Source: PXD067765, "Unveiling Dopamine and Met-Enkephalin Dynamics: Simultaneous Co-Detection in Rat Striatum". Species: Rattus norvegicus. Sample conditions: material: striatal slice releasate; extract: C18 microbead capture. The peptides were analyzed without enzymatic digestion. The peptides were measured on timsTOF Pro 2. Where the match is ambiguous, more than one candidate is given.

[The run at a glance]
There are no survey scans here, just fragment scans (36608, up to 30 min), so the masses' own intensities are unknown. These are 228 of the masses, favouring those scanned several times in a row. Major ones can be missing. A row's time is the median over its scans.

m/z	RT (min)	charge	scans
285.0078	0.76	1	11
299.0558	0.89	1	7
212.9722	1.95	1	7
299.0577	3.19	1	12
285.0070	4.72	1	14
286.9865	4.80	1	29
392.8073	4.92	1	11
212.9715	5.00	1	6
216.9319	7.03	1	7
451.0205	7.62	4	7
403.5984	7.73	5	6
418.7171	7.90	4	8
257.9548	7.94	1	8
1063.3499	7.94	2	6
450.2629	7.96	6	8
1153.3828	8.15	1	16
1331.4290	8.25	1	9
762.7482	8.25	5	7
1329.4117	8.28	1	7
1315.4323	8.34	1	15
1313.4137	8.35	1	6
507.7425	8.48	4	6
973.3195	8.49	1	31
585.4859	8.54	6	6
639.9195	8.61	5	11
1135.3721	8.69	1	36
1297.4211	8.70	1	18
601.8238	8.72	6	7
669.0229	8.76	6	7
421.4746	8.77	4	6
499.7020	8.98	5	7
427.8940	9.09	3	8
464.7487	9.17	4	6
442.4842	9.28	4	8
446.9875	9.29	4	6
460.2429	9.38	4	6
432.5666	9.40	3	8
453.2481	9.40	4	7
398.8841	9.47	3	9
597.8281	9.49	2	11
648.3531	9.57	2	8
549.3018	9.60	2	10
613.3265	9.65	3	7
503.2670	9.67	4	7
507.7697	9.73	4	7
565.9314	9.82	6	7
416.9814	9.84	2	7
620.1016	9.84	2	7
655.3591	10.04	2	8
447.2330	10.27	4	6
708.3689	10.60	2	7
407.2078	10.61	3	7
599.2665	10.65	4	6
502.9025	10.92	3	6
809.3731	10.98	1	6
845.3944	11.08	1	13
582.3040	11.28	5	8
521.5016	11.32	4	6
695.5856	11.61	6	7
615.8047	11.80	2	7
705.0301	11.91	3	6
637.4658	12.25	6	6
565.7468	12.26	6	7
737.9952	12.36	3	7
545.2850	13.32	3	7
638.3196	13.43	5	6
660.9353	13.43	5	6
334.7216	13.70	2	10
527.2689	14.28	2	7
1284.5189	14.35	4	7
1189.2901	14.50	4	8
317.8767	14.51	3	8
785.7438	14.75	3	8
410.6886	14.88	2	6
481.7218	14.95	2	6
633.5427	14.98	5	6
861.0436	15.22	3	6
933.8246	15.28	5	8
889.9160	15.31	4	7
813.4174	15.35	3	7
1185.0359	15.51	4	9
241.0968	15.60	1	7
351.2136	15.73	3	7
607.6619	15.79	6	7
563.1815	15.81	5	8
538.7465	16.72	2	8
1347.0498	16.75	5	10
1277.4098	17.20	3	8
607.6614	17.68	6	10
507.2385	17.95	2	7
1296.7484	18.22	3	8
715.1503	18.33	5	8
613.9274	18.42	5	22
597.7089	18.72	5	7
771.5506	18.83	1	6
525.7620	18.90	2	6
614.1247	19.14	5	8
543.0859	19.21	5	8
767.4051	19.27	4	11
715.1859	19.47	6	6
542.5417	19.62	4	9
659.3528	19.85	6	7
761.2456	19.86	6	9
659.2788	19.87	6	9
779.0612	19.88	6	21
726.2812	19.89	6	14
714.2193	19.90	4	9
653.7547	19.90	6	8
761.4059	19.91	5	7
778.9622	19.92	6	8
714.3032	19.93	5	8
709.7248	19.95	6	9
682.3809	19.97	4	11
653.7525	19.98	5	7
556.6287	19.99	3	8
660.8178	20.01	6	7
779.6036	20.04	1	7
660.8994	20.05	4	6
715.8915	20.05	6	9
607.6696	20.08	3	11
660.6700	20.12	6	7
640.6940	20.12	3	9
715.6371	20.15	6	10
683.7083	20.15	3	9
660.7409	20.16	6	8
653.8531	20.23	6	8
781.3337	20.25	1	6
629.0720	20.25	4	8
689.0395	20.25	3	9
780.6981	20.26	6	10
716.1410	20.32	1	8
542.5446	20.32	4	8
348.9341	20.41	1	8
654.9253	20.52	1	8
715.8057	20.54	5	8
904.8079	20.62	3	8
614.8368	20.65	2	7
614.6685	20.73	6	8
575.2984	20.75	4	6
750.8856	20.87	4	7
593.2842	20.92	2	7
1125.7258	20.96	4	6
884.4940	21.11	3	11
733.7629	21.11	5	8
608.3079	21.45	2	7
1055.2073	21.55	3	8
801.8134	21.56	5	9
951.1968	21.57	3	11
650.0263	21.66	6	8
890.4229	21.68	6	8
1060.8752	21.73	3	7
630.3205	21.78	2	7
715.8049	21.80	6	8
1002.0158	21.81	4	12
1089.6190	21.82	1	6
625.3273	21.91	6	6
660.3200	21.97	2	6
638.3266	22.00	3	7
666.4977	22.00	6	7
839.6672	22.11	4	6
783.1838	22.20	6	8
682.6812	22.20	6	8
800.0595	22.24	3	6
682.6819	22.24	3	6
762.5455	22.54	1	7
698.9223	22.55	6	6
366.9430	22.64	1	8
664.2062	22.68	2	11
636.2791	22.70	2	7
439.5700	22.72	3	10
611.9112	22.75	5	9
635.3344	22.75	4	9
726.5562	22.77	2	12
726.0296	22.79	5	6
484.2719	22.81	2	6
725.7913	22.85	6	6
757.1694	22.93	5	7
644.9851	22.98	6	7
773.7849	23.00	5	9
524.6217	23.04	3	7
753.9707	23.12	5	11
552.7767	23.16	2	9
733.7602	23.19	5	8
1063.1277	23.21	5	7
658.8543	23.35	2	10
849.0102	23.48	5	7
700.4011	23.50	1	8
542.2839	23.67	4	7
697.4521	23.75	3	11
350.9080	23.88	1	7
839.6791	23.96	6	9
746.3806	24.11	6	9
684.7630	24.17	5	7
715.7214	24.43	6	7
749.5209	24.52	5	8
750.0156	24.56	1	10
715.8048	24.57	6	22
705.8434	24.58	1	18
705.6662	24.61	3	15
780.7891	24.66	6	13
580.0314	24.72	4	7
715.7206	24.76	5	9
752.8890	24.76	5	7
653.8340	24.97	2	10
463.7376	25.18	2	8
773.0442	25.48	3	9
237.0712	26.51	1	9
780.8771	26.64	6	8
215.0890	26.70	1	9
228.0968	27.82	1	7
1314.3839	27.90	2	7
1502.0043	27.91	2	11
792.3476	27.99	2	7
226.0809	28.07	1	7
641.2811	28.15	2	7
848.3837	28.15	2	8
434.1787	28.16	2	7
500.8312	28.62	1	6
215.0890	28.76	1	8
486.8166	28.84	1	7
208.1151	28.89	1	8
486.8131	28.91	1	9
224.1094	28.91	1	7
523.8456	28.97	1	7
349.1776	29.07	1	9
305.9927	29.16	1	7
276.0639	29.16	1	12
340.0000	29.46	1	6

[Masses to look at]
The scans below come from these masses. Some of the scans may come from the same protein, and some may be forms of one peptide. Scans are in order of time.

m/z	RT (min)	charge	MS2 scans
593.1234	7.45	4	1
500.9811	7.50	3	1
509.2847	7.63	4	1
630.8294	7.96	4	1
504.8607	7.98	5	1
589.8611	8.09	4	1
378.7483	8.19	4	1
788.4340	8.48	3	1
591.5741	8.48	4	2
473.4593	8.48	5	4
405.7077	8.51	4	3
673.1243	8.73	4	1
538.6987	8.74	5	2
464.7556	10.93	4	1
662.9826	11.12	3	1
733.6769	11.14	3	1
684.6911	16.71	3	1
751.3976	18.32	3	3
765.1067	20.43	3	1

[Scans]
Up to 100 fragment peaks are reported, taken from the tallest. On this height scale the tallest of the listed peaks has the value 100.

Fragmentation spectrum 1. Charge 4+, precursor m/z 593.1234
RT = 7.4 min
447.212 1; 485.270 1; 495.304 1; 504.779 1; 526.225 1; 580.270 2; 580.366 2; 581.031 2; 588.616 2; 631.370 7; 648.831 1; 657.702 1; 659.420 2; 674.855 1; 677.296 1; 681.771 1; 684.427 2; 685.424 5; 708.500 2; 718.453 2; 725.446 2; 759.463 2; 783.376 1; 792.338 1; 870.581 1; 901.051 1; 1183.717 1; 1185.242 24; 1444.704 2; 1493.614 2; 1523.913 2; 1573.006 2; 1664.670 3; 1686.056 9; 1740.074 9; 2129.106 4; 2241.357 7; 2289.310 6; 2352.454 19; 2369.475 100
Peaks accounted for: 631.370 -> y6, 759.463 -> y7 +K, 1573.006 -> y14, 1686.056 -> y15 +L, 901.051 -> y16²⁺ +D, 2241.357 -> y20, 684.427 -> b6, 580.366 -> b15³⁺, 588.616 -> precursor-H2O⁴⁺, 1185.242 -> precursor²⁺, 2369.475 -> precursor
Proposed sequence: KALKKDLKEKAKTKKPGTKTK [good]
From: Microtubule-associated protein 1B (Map1b, P15205)

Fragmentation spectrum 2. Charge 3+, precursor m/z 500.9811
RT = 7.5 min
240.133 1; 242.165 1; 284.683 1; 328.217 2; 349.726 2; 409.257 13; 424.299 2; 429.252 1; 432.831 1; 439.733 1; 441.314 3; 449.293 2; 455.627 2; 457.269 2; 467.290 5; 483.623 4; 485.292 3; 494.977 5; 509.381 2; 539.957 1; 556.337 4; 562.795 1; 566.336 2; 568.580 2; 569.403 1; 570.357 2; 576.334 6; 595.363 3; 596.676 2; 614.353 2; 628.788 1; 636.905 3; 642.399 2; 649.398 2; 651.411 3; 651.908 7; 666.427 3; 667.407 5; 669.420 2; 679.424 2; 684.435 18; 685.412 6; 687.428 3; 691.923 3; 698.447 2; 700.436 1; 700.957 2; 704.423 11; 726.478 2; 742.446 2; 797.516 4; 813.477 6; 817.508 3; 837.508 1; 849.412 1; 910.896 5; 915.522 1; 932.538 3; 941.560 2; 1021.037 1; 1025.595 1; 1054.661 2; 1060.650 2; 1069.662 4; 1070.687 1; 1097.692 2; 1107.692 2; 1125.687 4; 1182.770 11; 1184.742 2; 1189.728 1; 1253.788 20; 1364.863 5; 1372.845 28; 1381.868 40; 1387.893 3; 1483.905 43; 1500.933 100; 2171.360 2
Peaks accounted for: 576.334 -> y5, 704.423 -> y6 +K, 817.508 -> y7 +L, 409.257 -> y7²⁺, 932.538 -> y8 +D, 1060.650 -> y9 +K, 651.411 -> y11²⁺ +LK, 1372.845 -> y12 +A, 441.314 -> b4, 569.403 -> b5 +K, 684.435 -> b6 +D, 797.516 -> b7 +L, 1054.661 -> b9 +KE, 1182.770 -> b10 +K, 1253.788 -> b11 +A, 1381.868 -> b12 +K, 915.522 -> y8-NH3, 642.399 -> y11-H2O²⁺, 424.299 -> b4-NH3, 666.427 -> b6-H2O, 667.407 -> b6-NH3, 1364.863 -> b12-NH3, 494.977 -> precursor-H2O³⁺, 1500.933 -> precursor, 457.269 -> internal-KEKA
Proposed sequence: KALKKDLKEKAKT [firm]
From: Microtubule-associated protein 1B (Map1b, P15205)

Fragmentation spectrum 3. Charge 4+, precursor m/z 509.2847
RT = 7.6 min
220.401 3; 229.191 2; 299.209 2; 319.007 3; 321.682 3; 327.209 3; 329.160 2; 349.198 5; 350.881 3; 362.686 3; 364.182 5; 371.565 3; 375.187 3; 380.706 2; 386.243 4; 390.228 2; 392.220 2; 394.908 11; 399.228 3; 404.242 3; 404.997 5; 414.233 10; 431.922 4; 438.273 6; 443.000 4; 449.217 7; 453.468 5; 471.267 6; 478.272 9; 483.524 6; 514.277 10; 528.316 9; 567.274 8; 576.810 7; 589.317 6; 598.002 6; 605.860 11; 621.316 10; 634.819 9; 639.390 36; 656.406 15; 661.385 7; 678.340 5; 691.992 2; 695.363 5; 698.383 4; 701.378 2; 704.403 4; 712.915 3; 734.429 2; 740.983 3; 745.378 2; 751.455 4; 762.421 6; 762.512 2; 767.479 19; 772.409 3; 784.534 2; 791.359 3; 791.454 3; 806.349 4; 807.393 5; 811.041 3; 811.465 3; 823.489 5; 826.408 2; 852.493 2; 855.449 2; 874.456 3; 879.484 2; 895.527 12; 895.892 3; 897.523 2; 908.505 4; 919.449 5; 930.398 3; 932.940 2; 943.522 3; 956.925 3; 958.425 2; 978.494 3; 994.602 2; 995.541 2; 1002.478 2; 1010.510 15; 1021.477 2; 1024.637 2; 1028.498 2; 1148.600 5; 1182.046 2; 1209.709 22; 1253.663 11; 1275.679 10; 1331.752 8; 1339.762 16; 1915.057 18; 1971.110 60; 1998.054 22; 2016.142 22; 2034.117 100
Peaks accounted for: 349.198 -> y3 +KTT, 567.274 -> y5 +AM(ox), 695.363 -> y6 +K, 1010.510 -> y9 +SVE, 698.383 -> y12²⁺ +KKE, 762.421 -> y13²⁺ +K, 327.209 -> b3 +RVA, 414.233 -> b4 +S, 639.390 -> b6 +PK, 767.479 -> b7 +K, 1024.637 -> b9 +KE, 605.860 -> b11²⁺ +SV, 404.242 -> b11³⁺, 1339.762 -> b12 +E, 734.429 -> b13²⁺ +K, 1915.057 -> b17, 678.340 -> y6-NH3, 807.393 -> y7-NH3, 1331.752 -> y12-CH4SO, 661.385 -> b12-H2O²⁺, 299.209 -> a3, 386.243 -> a4, 2034.117 -> precursor
Proposed sequence: RVASPKKKESVEKAM(ox)KTT [firm]
From: Microtubule-associated protein 1B (Map1b, P15205)

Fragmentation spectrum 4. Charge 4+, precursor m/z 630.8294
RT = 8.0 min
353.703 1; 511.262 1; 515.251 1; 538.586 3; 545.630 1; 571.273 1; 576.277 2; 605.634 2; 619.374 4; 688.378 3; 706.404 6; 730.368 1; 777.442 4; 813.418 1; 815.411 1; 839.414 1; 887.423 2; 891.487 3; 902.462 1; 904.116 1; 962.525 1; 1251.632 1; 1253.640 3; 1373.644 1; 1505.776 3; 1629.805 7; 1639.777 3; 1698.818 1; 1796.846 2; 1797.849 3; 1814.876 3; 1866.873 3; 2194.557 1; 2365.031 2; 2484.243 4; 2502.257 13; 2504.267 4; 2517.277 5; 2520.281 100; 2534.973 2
Peaks accounted for: 619.374 -> y6, 706.404 -> y7 +S, 353.703 -> y7²⁺, 777.442 -> y8 +A, 891.487 -> y9 +N, 962.525 -> y10 +A, 1505.776 -> y15, 515.251 -> b5, 887.423 -> b8 +EKD, 1629.805 -> b15, 815.411 -> b15²⁺, 1814.876 -> b17 +NA, 605.634 -> b17³⁺, 688.378 -> y7-H2O, 1796.846 -> b17-H2O, 1797.849 -> b17-NH3, 2520.281 -> precursor
Proposed sequence: ATRGEEKDKETKNAANASASKSVK [good]
From: Microtubule-associated protein 1B (Map1b, P15205)

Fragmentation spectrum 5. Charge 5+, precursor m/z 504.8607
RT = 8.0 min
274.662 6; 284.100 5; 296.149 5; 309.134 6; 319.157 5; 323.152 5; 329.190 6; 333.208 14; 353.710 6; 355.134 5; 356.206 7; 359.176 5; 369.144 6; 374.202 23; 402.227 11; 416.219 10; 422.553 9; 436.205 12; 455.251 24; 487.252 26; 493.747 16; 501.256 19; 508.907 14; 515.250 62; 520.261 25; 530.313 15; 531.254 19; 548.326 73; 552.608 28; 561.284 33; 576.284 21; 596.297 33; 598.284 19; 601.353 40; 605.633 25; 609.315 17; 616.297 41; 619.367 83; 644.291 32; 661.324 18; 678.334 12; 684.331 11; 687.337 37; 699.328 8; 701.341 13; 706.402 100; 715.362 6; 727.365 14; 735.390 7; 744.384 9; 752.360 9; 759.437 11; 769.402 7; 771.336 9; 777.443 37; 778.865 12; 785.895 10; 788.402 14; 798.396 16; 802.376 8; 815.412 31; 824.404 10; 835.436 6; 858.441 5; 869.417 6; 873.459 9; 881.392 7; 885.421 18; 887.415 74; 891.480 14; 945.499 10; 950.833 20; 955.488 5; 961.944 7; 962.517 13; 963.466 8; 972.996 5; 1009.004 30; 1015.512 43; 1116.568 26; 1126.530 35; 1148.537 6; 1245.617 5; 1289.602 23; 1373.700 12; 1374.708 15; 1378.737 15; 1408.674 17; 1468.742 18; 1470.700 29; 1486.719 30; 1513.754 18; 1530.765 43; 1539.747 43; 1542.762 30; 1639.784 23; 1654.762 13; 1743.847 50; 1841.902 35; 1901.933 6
The same neutral mass as scan 4, at another charge and at about the same time. Recurring here: scan 4's b15²⁺, b17³⁺, y6, y7, y7²⁺, y8, y9 and y10.
Peaks accounted for: 333.208 -> y3 +SVK, 548.326 -> y5 +SK, 274.662 -> y5²⁺, 619.367 -> y6 +A, 706.402 -> y7 +S, 353.710 -> y7²⁺, 777.443 -> y8 +A, 891.480 -> y9 +N, 962.517 -> y10 +A, 329.190 -> b3 +ATR, 515.250 -> b5 +GE, 644.291 -> b6 +E, 887.415 -> b8 +KD, 1015.512 -> b9 +K, 1245.617 -> b11 +ET, 1373.700 -> b12 +K, 687.337 -> b12²⁺, 744.384 -> b13²⁺ +N, 520.261 -> b14³⁺ +A, 815.412 -> b15²⁺ +A, 1743.847 -> b16 +N, 605.633 -> b17³⁺ +A, 1901.933 -> b18 +S, 530.313 -> y5-H2O, 601.353 -> y6-H2O, 759.437 -> y8-H2O, 873.459 -> y9-H2O, 945.499 -> y10-NH3, 869.417 -> b8-H2O, 1126.530 -> b10-H2O, 678.334 -> b12-H2O²⁺, 1470.700 -> b13-NH3, 487.252 -> a5, 616.297 -> a6, 501.256 -> precursor-H2O⁵⁺, 374.202 -> internal-SASK, 402.227 -> internal-SKSV, 1374.708 -> b12 13C
Proposed sequence: ATRGEEKDKETKNAANASASKSVK [firm]
From: Microtubule-associated protein 1B (Map1b, P15205)

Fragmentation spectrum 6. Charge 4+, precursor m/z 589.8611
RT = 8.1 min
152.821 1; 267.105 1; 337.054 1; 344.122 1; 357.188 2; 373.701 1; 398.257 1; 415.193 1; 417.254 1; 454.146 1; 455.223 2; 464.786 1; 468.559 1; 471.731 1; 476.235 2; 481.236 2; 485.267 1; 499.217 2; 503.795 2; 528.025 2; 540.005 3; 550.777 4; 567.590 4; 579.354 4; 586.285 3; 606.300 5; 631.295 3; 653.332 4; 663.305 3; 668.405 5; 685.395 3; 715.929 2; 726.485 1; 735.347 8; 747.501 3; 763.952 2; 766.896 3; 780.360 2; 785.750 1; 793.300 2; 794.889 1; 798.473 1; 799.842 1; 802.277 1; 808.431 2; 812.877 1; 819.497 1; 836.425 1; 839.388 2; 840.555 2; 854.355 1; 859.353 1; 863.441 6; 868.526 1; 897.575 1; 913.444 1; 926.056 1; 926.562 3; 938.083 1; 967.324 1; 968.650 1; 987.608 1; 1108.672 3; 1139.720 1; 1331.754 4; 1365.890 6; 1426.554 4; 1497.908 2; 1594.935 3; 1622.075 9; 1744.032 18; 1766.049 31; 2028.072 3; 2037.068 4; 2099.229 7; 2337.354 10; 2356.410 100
Peaks accounted for: 606.300 -> y6, 735.347 -> y7 +E, 863.441 -> y8 +K, 1331.754 -> y12, 715.929 -> y13²⁺ +V, 1744.032 -> y16 +KGK, 798.473 -> b8, 926.562 -> b9 +K, 1365.890 -> b13, 747.501 -> b14²⁺ +K, 1622.075 -> b15 +K, 968.650 -> b18²⁺ +EGK, 2356.410 -> precursor
Proposed sequence: AGKLKDKGKVKVIKKEGKTTEA [good]
From: Microtubule-associated protein 1B (Map1b, P15205)

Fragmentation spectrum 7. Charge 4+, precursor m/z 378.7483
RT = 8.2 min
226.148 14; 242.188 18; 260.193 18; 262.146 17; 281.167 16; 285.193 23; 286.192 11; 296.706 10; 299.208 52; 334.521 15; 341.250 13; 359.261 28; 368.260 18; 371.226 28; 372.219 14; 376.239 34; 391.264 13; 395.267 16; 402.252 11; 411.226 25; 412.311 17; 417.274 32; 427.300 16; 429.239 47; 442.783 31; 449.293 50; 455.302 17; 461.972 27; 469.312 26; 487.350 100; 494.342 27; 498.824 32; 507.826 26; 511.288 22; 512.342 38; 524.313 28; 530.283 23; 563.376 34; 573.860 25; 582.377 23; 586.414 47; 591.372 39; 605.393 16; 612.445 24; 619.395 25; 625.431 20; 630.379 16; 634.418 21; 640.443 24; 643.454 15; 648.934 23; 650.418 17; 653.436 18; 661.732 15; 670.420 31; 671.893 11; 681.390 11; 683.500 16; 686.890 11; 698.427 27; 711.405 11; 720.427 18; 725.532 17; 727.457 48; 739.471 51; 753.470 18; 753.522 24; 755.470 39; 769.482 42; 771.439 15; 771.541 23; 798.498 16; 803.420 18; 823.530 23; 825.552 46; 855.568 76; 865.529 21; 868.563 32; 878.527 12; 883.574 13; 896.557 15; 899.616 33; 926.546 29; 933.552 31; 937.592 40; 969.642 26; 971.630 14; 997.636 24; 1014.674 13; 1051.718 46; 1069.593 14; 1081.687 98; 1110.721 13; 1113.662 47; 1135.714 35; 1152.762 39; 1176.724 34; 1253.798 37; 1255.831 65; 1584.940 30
Peaks accounted for: 260.193 -> y2 +IK, 359.261 -> y3 +V, 487.350 -> y4 +K, 586.414 -> y5 +V, 771.541 -> y7 +GK, 899.616 -> y8 +K, 1014.674 -> y9 +D, 507.826 -> y9²⁺, 1255.831 -> y11 +LK, 461.972 -> y12³⁺ +K, 371.226 -> b7²⁺, 798.498 -> b8 +G, 926.546 -> b9 +K, 341.250 -> y3-H2O, 285.193 -> y5-NH3²⁺, 997.636 -> y9-NH3, 498.824 -> y9-H2O²⁺, 563.376 -> y10-NH3²⁺, 619.395 -> y11-H2O²⁺, 1135.714 -> b11-H2O, 372.219 -> internal-KDK, 427.300 -> internal-GKLK, 429.239 -> internal-KDKG
Proposed sequence: AGKLKDKGKVKVIK [firm]
From: Microtubule-associated protein 1B (Map1b, P15205)

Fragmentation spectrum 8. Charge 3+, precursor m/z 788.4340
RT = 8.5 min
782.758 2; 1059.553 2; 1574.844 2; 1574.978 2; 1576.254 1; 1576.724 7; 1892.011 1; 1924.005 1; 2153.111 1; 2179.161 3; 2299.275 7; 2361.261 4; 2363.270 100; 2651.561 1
Peaks accounted for: 2179.161 -> y19, 1892.011 -> b17, 1059.553 -> b19²⁺ +PE, 782.758 -> precursor-NH3³⁺, 2363.270 -> precursor
Proposed sequence: SPKKKESVEKAM(ox)KTTTTPEVK [tentative]
From: Microtubule-associated protein 1B (Map1b, P15205), if the peptide is right

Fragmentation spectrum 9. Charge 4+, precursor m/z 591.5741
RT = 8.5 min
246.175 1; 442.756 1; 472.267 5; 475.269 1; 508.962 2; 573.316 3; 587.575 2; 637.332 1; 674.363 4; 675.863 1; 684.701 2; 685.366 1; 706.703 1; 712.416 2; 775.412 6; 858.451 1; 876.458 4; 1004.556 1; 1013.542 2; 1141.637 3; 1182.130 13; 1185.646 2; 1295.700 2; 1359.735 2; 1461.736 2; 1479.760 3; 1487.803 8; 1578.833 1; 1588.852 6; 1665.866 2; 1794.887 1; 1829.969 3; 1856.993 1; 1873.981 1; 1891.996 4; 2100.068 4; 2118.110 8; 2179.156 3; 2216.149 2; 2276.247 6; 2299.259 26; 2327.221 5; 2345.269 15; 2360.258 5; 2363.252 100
Peaks accounted for: 246.175 -> y2 +VK, 472.267 -> y4 +PE, 573.316 -> y5 +T, 674.363 -> y6 +T, 775.412 -> y7 +T, 876.458 -> y8 +T, 1004.556 -> y9 +K, 675.863 -> y12²⁺ +KAM(ox), 1479.760 -> y13 +E, 1578.833 -> y14 +V, 1665.866 -> y15 +S, 1794.887 -> y16 +E, 2179.156 -> y19 +KKK, 2276.247 -> y20 +P, 442.756 -> b8²⁺, 1013.542 -> b9 +E, 1141.637 -> b10 +K, 1359.735 -> b12 +AM(ox), 1487.803 -> b13 +K, 1588.852 -> b14 +T, 1891.996 -> b17 +TTT, 2118.110 -> b19 +PE, 706.703 -> b19³⁺, 858.451 -> y8-H2O, 1461.736 -> y13-H2O, 1873.981 -> b17-H2O, 2100.068 -> b19-H2O, 1182.130 -> precursor²⁺, 2363.252 -> precursor, 475.269 -> internal-KAM(ox)K
Proposed sequence: SPKKKESVEKAM(ox)KTTTTPEVK [firm]
From: Microtubule-associated protein 1B (Map1b, P15205)

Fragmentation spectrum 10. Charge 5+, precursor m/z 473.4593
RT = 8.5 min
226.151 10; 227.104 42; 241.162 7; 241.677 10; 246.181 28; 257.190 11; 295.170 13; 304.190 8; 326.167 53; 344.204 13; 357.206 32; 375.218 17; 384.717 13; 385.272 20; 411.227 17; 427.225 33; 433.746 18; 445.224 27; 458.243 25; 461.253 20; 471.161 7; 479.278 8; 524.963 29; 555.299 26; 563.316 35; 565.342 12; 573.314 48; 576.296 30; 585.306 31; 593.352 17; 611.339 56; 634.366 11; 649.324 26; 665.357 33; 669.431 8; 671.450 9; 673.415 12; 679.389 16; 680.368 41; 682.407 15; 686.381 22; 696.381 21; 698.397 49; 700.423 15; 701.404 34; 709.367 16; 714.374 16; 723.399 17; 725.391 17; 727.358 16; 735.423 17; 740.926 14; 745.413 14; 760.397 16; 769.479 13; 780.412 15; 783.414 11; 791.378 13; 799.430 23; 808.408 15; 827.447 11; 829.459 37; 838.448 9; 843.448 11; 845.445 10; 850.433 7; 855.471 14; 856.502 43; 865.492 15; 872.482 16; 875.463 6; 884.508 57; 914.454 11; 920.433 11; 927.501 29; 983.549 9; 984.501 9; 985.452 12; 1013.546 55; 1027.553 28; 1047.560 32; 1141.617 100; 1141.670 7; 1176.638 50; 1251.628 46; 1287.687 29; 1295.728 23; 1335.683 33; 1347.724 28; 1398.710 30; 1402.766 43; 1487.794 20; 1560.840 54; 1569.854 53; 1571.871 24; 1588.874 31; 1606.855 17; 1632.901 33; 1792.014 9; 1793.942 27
The same neutral mass as scan 9, at another charge and at about the same time. Shared peaks include that scan's b9, b13, b14, y2 and y5.
Peaks accounted for: 246.181 -> y2 +VK, 375.218 -> y3 +E, 573.314 -> y5 +TP, 576.296 -> y10²⁺, 698.397 -> b6, 884.508 -> b8 +SV, 1013.546 -> b9 +E, 1141.670 -> b10 +K, 680.368 -> b12²⁺ +AM(ox), 1487.794 -> b13 +K, 1588.874 -> b14 +T, 845.445 -> b15²⁺ +T, 357.206 -> y3-H2O, 555.299 -> y5-H2O, 1560.840 -> y14-H2O, 295.170 -> b3-H2O, 384.717 -> b7-NH3²⁺, 433.746 -> b8-H2O²⁺, 1295.728 -> b12-CH4SO, 735.423 -> b13-H2O²⁺, 1571.871 -> b14-NH3, 856.502 -> a8, 326.167 -> internal-PEV
Proposed sequence: SPKKKESVEKAM(ox)KTTTTPEVK [firm]
From: Microtubule-associated protein 1B (Map1b, P15205)

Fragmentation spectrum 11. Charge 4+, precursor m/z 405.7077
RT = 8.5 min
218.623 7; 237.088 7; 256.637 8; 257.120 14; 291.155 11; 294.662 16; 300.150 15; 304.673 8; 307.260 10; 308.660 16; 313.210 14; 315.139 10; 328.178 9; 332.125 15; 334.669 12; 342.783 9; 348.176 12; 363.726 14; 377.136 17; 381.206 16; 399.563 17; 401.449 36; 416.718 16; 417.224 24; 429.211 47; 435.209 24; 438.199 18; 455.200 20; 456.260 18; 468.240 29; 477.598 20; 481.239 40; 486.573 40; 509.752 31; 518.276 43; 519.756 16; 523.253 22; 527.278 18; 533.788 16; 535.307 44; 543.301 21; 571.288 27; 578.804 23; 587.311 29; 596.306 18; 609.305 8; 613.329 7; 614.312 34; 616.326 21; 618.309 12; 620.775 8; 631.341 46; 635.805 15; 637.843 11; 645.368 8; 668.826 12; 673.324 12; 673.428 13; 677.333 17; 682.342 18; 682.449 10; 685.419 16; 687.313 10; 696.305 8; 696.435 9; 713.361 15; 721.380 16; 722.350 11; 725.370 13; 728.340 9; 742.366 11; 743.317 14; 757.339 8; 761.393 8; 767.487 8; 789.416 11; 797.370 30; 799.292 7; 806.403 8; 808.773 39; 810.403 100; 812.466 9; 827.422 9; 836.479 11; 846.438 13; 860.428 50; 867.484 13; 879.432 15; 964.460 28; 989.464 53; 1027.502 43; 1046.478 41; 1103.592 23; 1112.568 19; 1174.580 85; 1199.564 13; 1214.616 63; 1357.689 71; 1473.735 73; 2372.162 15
Peaks accounted for: 631.341 -> y6, 313.210 -> b2 +RR, 308.660 -> b5²⁺ +SES, 713.361 -> b6 +P, 860.428 -> b7 +F, 989.464 -> b8 +E, 1046.478 -> b9 +G, 1174.580 -> b10 +K, 673.324 -> b12²⁺ +NG, 1473.735 -> b13 +K, 429.211 -> y4-NH3, 614.312 -> y6-NH3, 742.366 -> y7-H2O, 300.150 -> b5-NH3²⁺, 348.176 -> b6-H2O²⁺, 635.805 -> b11-H2O²⁺, 401.449 -> precursor-NH3⁴⁺, 810.403 -> precursor²⁺
Proposed sequence: RRSESPFEGKNGKQ [firm]
From: Microtubule-associated protein 1B (Map1b, P15205)

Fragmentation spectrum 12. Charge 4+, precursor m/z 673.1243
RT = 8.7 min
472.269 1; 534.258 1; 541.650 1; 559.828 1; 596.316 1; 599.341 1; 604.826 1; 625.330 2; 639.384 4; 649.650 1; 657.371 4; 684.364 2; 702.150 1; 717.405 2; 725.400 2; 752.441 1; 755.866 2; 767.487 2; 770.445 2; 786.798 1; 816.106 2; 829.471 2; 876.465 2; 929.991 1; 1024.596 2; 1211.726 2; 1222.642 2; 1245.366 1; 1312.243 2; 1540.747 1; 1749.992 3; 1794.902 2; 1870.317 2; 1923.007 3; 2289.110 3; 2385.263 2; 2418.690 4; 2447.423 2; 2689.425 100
Compared with scan 9, this peptide measures about 326.20 Da heavier. Recurring here: scan 9's y4, y8 and y16.
Peaks accounted for: 472.269 -> y4, 876.465 -> y8, 1222.642 -> y11 +AM(ox)K, 1794.902 -> y16, 1923.007 -> y17 +K, 684.364 -> y18³⁺ +K, 639.384 -> b6, 767.487 -> b7 +K, 1024.596 -> b9 +KE, 725.400 -> b13-H2O²⁺
Proposed sequence: RVASPKKKESVEKAM(ox)KTTTTPEVK [good]
From: Microtubule-associated protein 1B (Map1b, P15205)

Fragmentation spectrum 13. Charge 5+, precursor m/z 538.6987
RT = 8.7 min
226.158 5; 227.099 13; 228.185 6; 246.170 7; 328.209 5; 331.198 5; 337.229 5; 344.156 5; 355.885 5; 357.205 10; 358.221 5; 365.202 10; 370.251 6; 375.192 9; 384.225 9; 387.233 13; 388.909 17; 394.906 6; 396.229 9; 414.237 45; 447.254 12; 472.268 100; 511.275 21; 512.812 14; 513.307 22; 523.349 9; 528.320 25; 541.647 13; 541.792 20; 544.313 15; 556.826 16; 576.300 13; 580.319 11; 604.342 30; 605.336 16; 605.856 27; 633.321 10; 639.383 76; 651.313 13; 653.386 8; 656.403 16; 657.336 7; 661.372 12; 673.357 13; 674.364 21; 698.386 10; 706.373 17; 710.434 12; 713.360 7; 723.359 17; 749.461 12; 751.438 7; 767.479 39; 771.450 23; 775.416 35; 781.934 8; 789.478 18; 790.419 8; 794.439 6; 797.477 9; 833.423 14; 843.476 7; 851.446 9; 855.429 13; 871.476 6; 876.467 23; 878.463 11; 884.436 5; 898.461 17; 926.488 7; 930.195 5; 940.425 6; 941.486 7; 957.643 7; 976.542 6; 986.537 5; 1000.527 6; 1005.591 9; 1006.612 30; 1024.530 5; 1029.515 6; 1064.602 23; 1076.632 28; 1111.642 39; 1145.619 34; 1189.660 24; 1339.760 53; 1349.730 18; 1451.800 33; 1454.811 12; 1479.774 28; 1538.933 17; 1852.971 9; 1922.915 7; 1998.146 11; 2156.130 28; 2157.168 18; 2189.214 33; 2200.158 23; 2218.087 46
The same neutral mass as scan 12, at another charge and at about the same time. Shared peaks include that scan's b6, b7, y4 and y8.
Peaks accounted for: 246.170 -> y2 +VK, 472.268 -> y4 +PE, 674.364 -> y6 +TT, 775.416 -> y7 +T, 876.467 -> y8 +T, 576.300 -> y10²⁺ +M(ox)K, 1479.774 -> y13 +EKA, 833.423 -> y15²⁺ +SV, 1922.915 -> y17 +KE, 414.237 -> b4, 511.275 -> b5 +P, 639.383 -> b6 +K, 767.479 -> b7 +K, 512.812 -> b9²⁺ +KE, 1111.642 -> b10 +S, 605.856 -> b11²⁺ +V, 1339.760 -> b12 +E, 447.254 -> b12³⁺, 1538.933 -> b14 +KA, 843.476 -> b15²⁺ +M(ox), 605.336 -> b16³⁺ +K, 706.373 -> b19³⁺ +TTT, 357.205 -> y3-H2O, 657.336 -> y6-NH3, 986.537 -> y9-H2O, 396.229 -> b4-H2O, 749.461 -> b7-H2O, 1006.612 -> b9-H2O, 661.372 -> b12-H2O²⁺, 1998.146 -> b18-H2O, 2200.158 -> b20-H2O, 228.185 -> a2, 227.099 -> internal-PE, 331.198 -> internal-KTT, 384.225 -> internal-ASPK
Proposed sequence: RVASPKKKESVEKAM(ox)KTTTTPEVK [firm]
From: Microtubule-associated protein 1B (Map1b, P15205)

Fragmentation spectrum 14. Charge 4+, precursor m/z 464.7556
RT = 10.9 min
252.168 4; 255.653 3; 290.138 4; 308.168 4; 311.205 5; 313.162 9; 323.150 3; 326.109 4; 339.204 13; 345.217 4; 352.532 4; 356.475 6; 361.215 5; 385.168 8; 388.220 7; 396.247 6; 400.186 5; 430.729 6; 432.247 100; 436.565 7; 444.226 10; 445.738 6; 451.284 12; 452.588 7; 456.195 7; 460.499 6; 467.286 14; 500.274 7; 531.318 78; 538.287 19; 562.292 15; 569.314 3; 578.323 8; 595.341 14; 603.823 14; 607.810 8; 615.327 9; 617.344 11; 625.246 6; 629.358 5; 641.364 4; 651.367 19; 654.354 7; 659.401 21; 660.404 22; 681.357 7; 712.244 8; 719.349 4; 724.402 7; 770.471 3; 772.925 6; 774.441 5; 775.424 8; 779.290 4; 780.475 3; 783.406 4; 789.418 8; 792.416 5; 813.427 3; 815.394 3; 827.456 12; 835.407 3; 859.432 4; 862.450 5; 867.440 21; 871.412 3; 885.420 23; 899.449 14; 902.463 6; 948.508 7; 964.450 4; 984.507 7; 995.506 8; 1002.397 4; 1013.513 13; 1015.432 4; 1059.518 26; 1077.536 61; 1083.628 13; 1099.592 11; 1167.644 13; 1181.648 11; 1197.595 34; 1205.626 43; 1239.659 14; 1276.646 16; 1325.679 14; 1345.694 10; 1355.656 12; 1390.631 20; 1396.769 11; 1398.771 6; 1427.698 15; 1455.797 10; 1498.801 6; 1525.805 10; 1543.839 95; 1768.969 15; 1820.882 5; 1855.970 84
Peaks accounted for: 345.217 -> y3 +RVA, 432.247 -> y4 +S, 531.318 -> y5 +V, 659.401 -> y6 +K, 774.441 -> y7 +D, 948.508 -> y9 +SS, 1077.536 -> y10 +E, 1205.626 -> y11 +K, 1543.839 -> y15, 1768.969 -> y17 +PK, 538.287 -> b6, 651.367 -> b7 +L, 1197.595 -> b12, 1325.679 -> b13 +K, 1059.518 -> y10-H2O, 1525.805 -> y15-H2O, 827.456 -> y16-H2O²⁺, 445.738 -> b9-H2O²⁺, 654.354 -> b13-H2O²⁺, 460.499 -> precursor-NH3⁴⁺, 1855.970 -> precursor, 467.286 -> internal-PGALK
Proposed sequence: SPKPGALKESSDKVSRVA [firm]
From: Microtubule-associated protein 1B (Map1b, P15205)

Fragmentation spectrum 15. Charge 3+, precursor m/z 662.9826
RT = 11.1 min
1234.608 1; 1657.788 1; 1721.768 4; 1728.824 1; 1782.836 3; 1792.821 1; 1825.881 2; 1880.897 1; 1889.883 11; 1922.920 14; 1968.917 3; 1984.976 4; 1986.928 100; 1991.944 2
Peaks accounted for: 1234.608 -> y11, 1721.768 -> y15, 1792.821 -> y16 +A, 1889.883 -> y17 +P, 1782.836 -> b16, 1657.788 -> y15-CH4SO, 1728.824 -> y16-CH4SO, 1825.881 -> y17-CH4SO, 1986.928 -> precursor
Proposed sequence: PPAPM(ox)QDRSPSPRHPDVS [fair]
From: Microtubule-associated protein 1B (Map1b, P15205), if the peptide is right

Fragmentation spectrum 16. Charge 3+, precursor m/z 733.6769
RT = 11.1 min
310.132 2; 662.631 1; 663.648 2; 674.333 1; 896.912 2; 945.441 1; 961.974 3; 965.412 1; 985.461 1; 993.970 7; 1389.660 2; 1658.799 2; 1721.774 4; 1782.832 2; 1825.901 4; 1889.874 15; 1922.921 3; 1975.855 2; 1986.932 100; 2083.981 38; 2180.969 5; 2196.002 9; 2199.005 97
Peaks accounted for: 1721.774 -> y15, 896.912 -> y16²⁺ +A, 1889.874 -> y17 +P, 945.441 -> y17²⁺, 1986.932 -> y18 +P, 993.970 -> y18²⁺, 2083.981 -> y19 +P, 310.132 -> b3 +DPP, 965.412 -> b9, 1782.832 -> b16, 1825.901 -> y17-CH4SO, 1922.921 -> y18-CH4SO, 961.974 -> y18-CH4SO²⁺, 985.461 -> y18-NH3²⁺, 2199.005 -> precursor
Proposed sequence: DPPPAPM(ox)QDRSPSPRHPDVS [good]
From: Microtubule-associated protein 1B (Map1b, P15205)

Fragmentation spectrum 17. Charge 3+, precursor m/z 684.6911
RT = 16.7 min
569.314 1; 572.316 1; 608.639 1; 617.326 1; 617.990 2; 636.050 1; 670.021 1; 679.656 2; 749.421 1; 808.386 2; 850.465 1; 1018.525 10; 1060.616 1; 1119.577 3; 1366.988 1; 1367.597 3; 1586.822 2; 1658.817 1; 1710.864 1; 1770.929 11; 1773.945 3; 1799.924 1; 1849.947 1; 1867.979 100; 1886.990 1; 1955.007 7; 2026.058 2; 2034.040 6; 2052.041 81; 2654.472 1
Peaks accounted for: 808.386 -> y7, 1018.525 -> y9 +PL, 1119.577 -> y10 +T, 1770.929 -> y16, 1867.979 -> y17 +P, 1955.007 -> y18 +S, 1586.822 -> b15, 1886.990 -> b18 +SVN, 1849.947 -> y17-H2O, 2052.041 -> precursor
Proposed sequence: PSPPSPIEKTPLGERSVNF [good]
From: Microtubule-associated protein 1B (Map1b, P15205)

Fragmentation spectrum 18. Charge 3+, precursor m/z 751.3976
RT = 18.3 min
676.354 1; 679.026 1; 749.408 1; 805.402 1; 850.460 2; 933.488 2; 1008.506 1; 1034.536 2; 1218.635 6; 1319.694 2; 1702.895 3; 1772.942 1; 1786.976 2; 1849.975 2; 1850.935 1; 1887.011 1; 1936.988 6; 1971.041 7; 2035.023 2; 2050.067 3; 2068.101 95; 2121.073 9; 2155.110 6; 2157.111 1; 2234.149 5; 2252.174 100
Against scan 17, the neutral mass is about 200.12 Da heavier. Recurring here: that scan's b18. Moved by the same mass: scan 17's y7 to 1008.506 (y9 here), y9 to 1218.635 (y11 here), y10 to 1319.694 (y12 here), y16 to 1971.041 (y18 here), y17 to 2068.101 (y19 here).
Peaks accounted for: 1008.506 -> y9, 1218.635 -> y11 +PL, 1319.694 -> y12 +T, 1786.976 -> y16, 1971.041 -> y18 +PS, 2068.101 -> y19 +P, 2155.110 -> y20 +S, 676.354 -> b7, 805.402 -> b8 +E, 933.488 -> b9 +K, 1034.536 -> b10 +T, 1772.942 -> b17, 1887.011 -> b18 +N, 2121.073 -> b20 +FS, 2050.067 -> y19-H2O, 2252.174 -> precursor
Proposed sequence: PSPPSPIEKTPLGERSVNFSL [firm]
From: Microtubule-associated protein 1B (Map1b, P15205)

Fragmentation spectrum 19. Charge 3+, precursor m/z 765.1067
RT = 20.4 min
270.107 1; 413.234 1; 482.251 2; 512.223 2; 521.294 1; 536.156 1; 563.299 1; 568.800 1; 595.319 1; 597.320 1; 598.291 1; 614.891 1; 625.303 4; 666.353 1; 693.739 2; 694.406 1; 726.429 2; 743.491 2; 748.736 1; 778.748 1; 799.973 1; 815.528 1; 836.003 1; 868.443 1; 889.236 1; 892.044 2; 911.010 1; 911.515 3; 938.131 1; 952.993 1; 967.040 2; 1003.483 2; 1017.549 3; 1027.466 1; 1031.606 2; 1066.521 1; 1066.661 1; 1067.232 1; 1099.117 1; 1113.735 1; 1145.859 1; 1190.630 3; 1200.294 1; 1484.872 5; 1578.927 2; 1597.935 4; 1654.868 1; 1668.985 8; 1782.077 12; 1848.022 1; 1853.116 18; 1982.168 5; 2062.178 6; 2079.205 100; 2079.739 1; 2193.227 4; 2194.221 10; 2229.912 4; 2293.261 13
Peaks accounted for: 815.528 -> y7, 1113.735 -> y10 +LGK, 1484.872 -> y13 +EQN, 1597.935 -> y14 +I, 1668.985 -> y15 +A, 1782.077 -> y16 +L, 1853.116 -> y17 +A, 1982.168 -> y18 +E, 2079.205 -> y19 +P, 693.739 -> y19³⁺, 2194.221 -> y20 +D, 512.223 -> b5, 625.303 -> b6 +L, 1066.521 -> b10, 1017.549 -> b19²⁺, 2062.178 -> y19-NH3, 1031.606 -> y19-NH3²⁺, 597.320 -> a6, 482.251 -> internal-PEALA
Proposed sequence: VDPEALAIEQNLGKALKKDLK [firm]
From: Microtubule-associated protein 1B (Map1b, P15205)

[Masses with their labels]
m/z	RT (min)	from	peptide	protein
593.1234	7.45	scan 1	KALKKDLKEKAKTKKPGTKTK	Map1b
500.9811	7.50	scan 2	KALKKDLKEKAKT	Map1b
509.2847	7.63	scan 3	RVASPKKKESVEKAM(ox)KTT	Map1b
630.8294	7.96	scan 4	ATRGEEKDKETKNAANASASKSVK	Map1b
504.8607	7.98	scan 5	ATRGEEKDKETKNAANASASKSVK	Map1b
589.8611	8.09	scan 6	AGKLKDKGKVKVIKKEGKTTEA	Map1b
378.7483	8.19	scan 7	AGKLKDKGKVKVIK	Map1b
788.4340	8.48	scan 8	SPKKKESVEKAM(ox)KTTTTPEVK (uncertain)	Map1b, if the peptide is right
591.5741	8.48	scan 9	SPKKKESVEKAM(ox)KTTTTPEVK	Map1b
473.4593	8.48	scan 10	SPKKKESVEKAM(ox)KTTTTPEVK	Map1b
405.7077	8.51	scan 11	RRSESPFEGKNGKQ	Map1b
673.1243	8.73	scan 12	RVASPKKKESVEKAM(ox)KTTTTPEVK	Map1b
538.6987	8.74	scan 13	RVASPKKKESVEKAM(ox)KTTTTPEVK	Map1b
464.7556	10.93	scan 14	SPKPGALKESSDKVSRVA	Map1b
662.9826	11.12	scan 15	PPAPM(ox)QDRSPSPRHPDVS (uncertain)	Map1b, if the peptide is right
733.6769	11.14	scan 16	DPPPAPM(ox)QDRSPSPRHPDVS	Map1b
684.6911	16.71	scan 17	PSPPSPIEKTPLGERSVNF	Map1b
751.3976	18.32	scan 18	PSPPSPIEKTPLGERSVNFSL	Map1b
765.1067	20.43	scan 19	VDPEALAIEQNLGKALKKDLK	Map1b

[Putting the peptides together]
- Scans 1, 2, 3, 4, 5, 6, 7, 9, 10, 11, 12, 13, 14, 16, 17, 18 and 19: 14 peptides of Microtubule-associated protein 1B (Map1b, P15205). These scans cover residues 770-791, 1253-1273, 1416-1429, 2192-2211, 2213-2246 and 2264-2326 of its 2461 residues. Scans 8 and 15 may belong here too.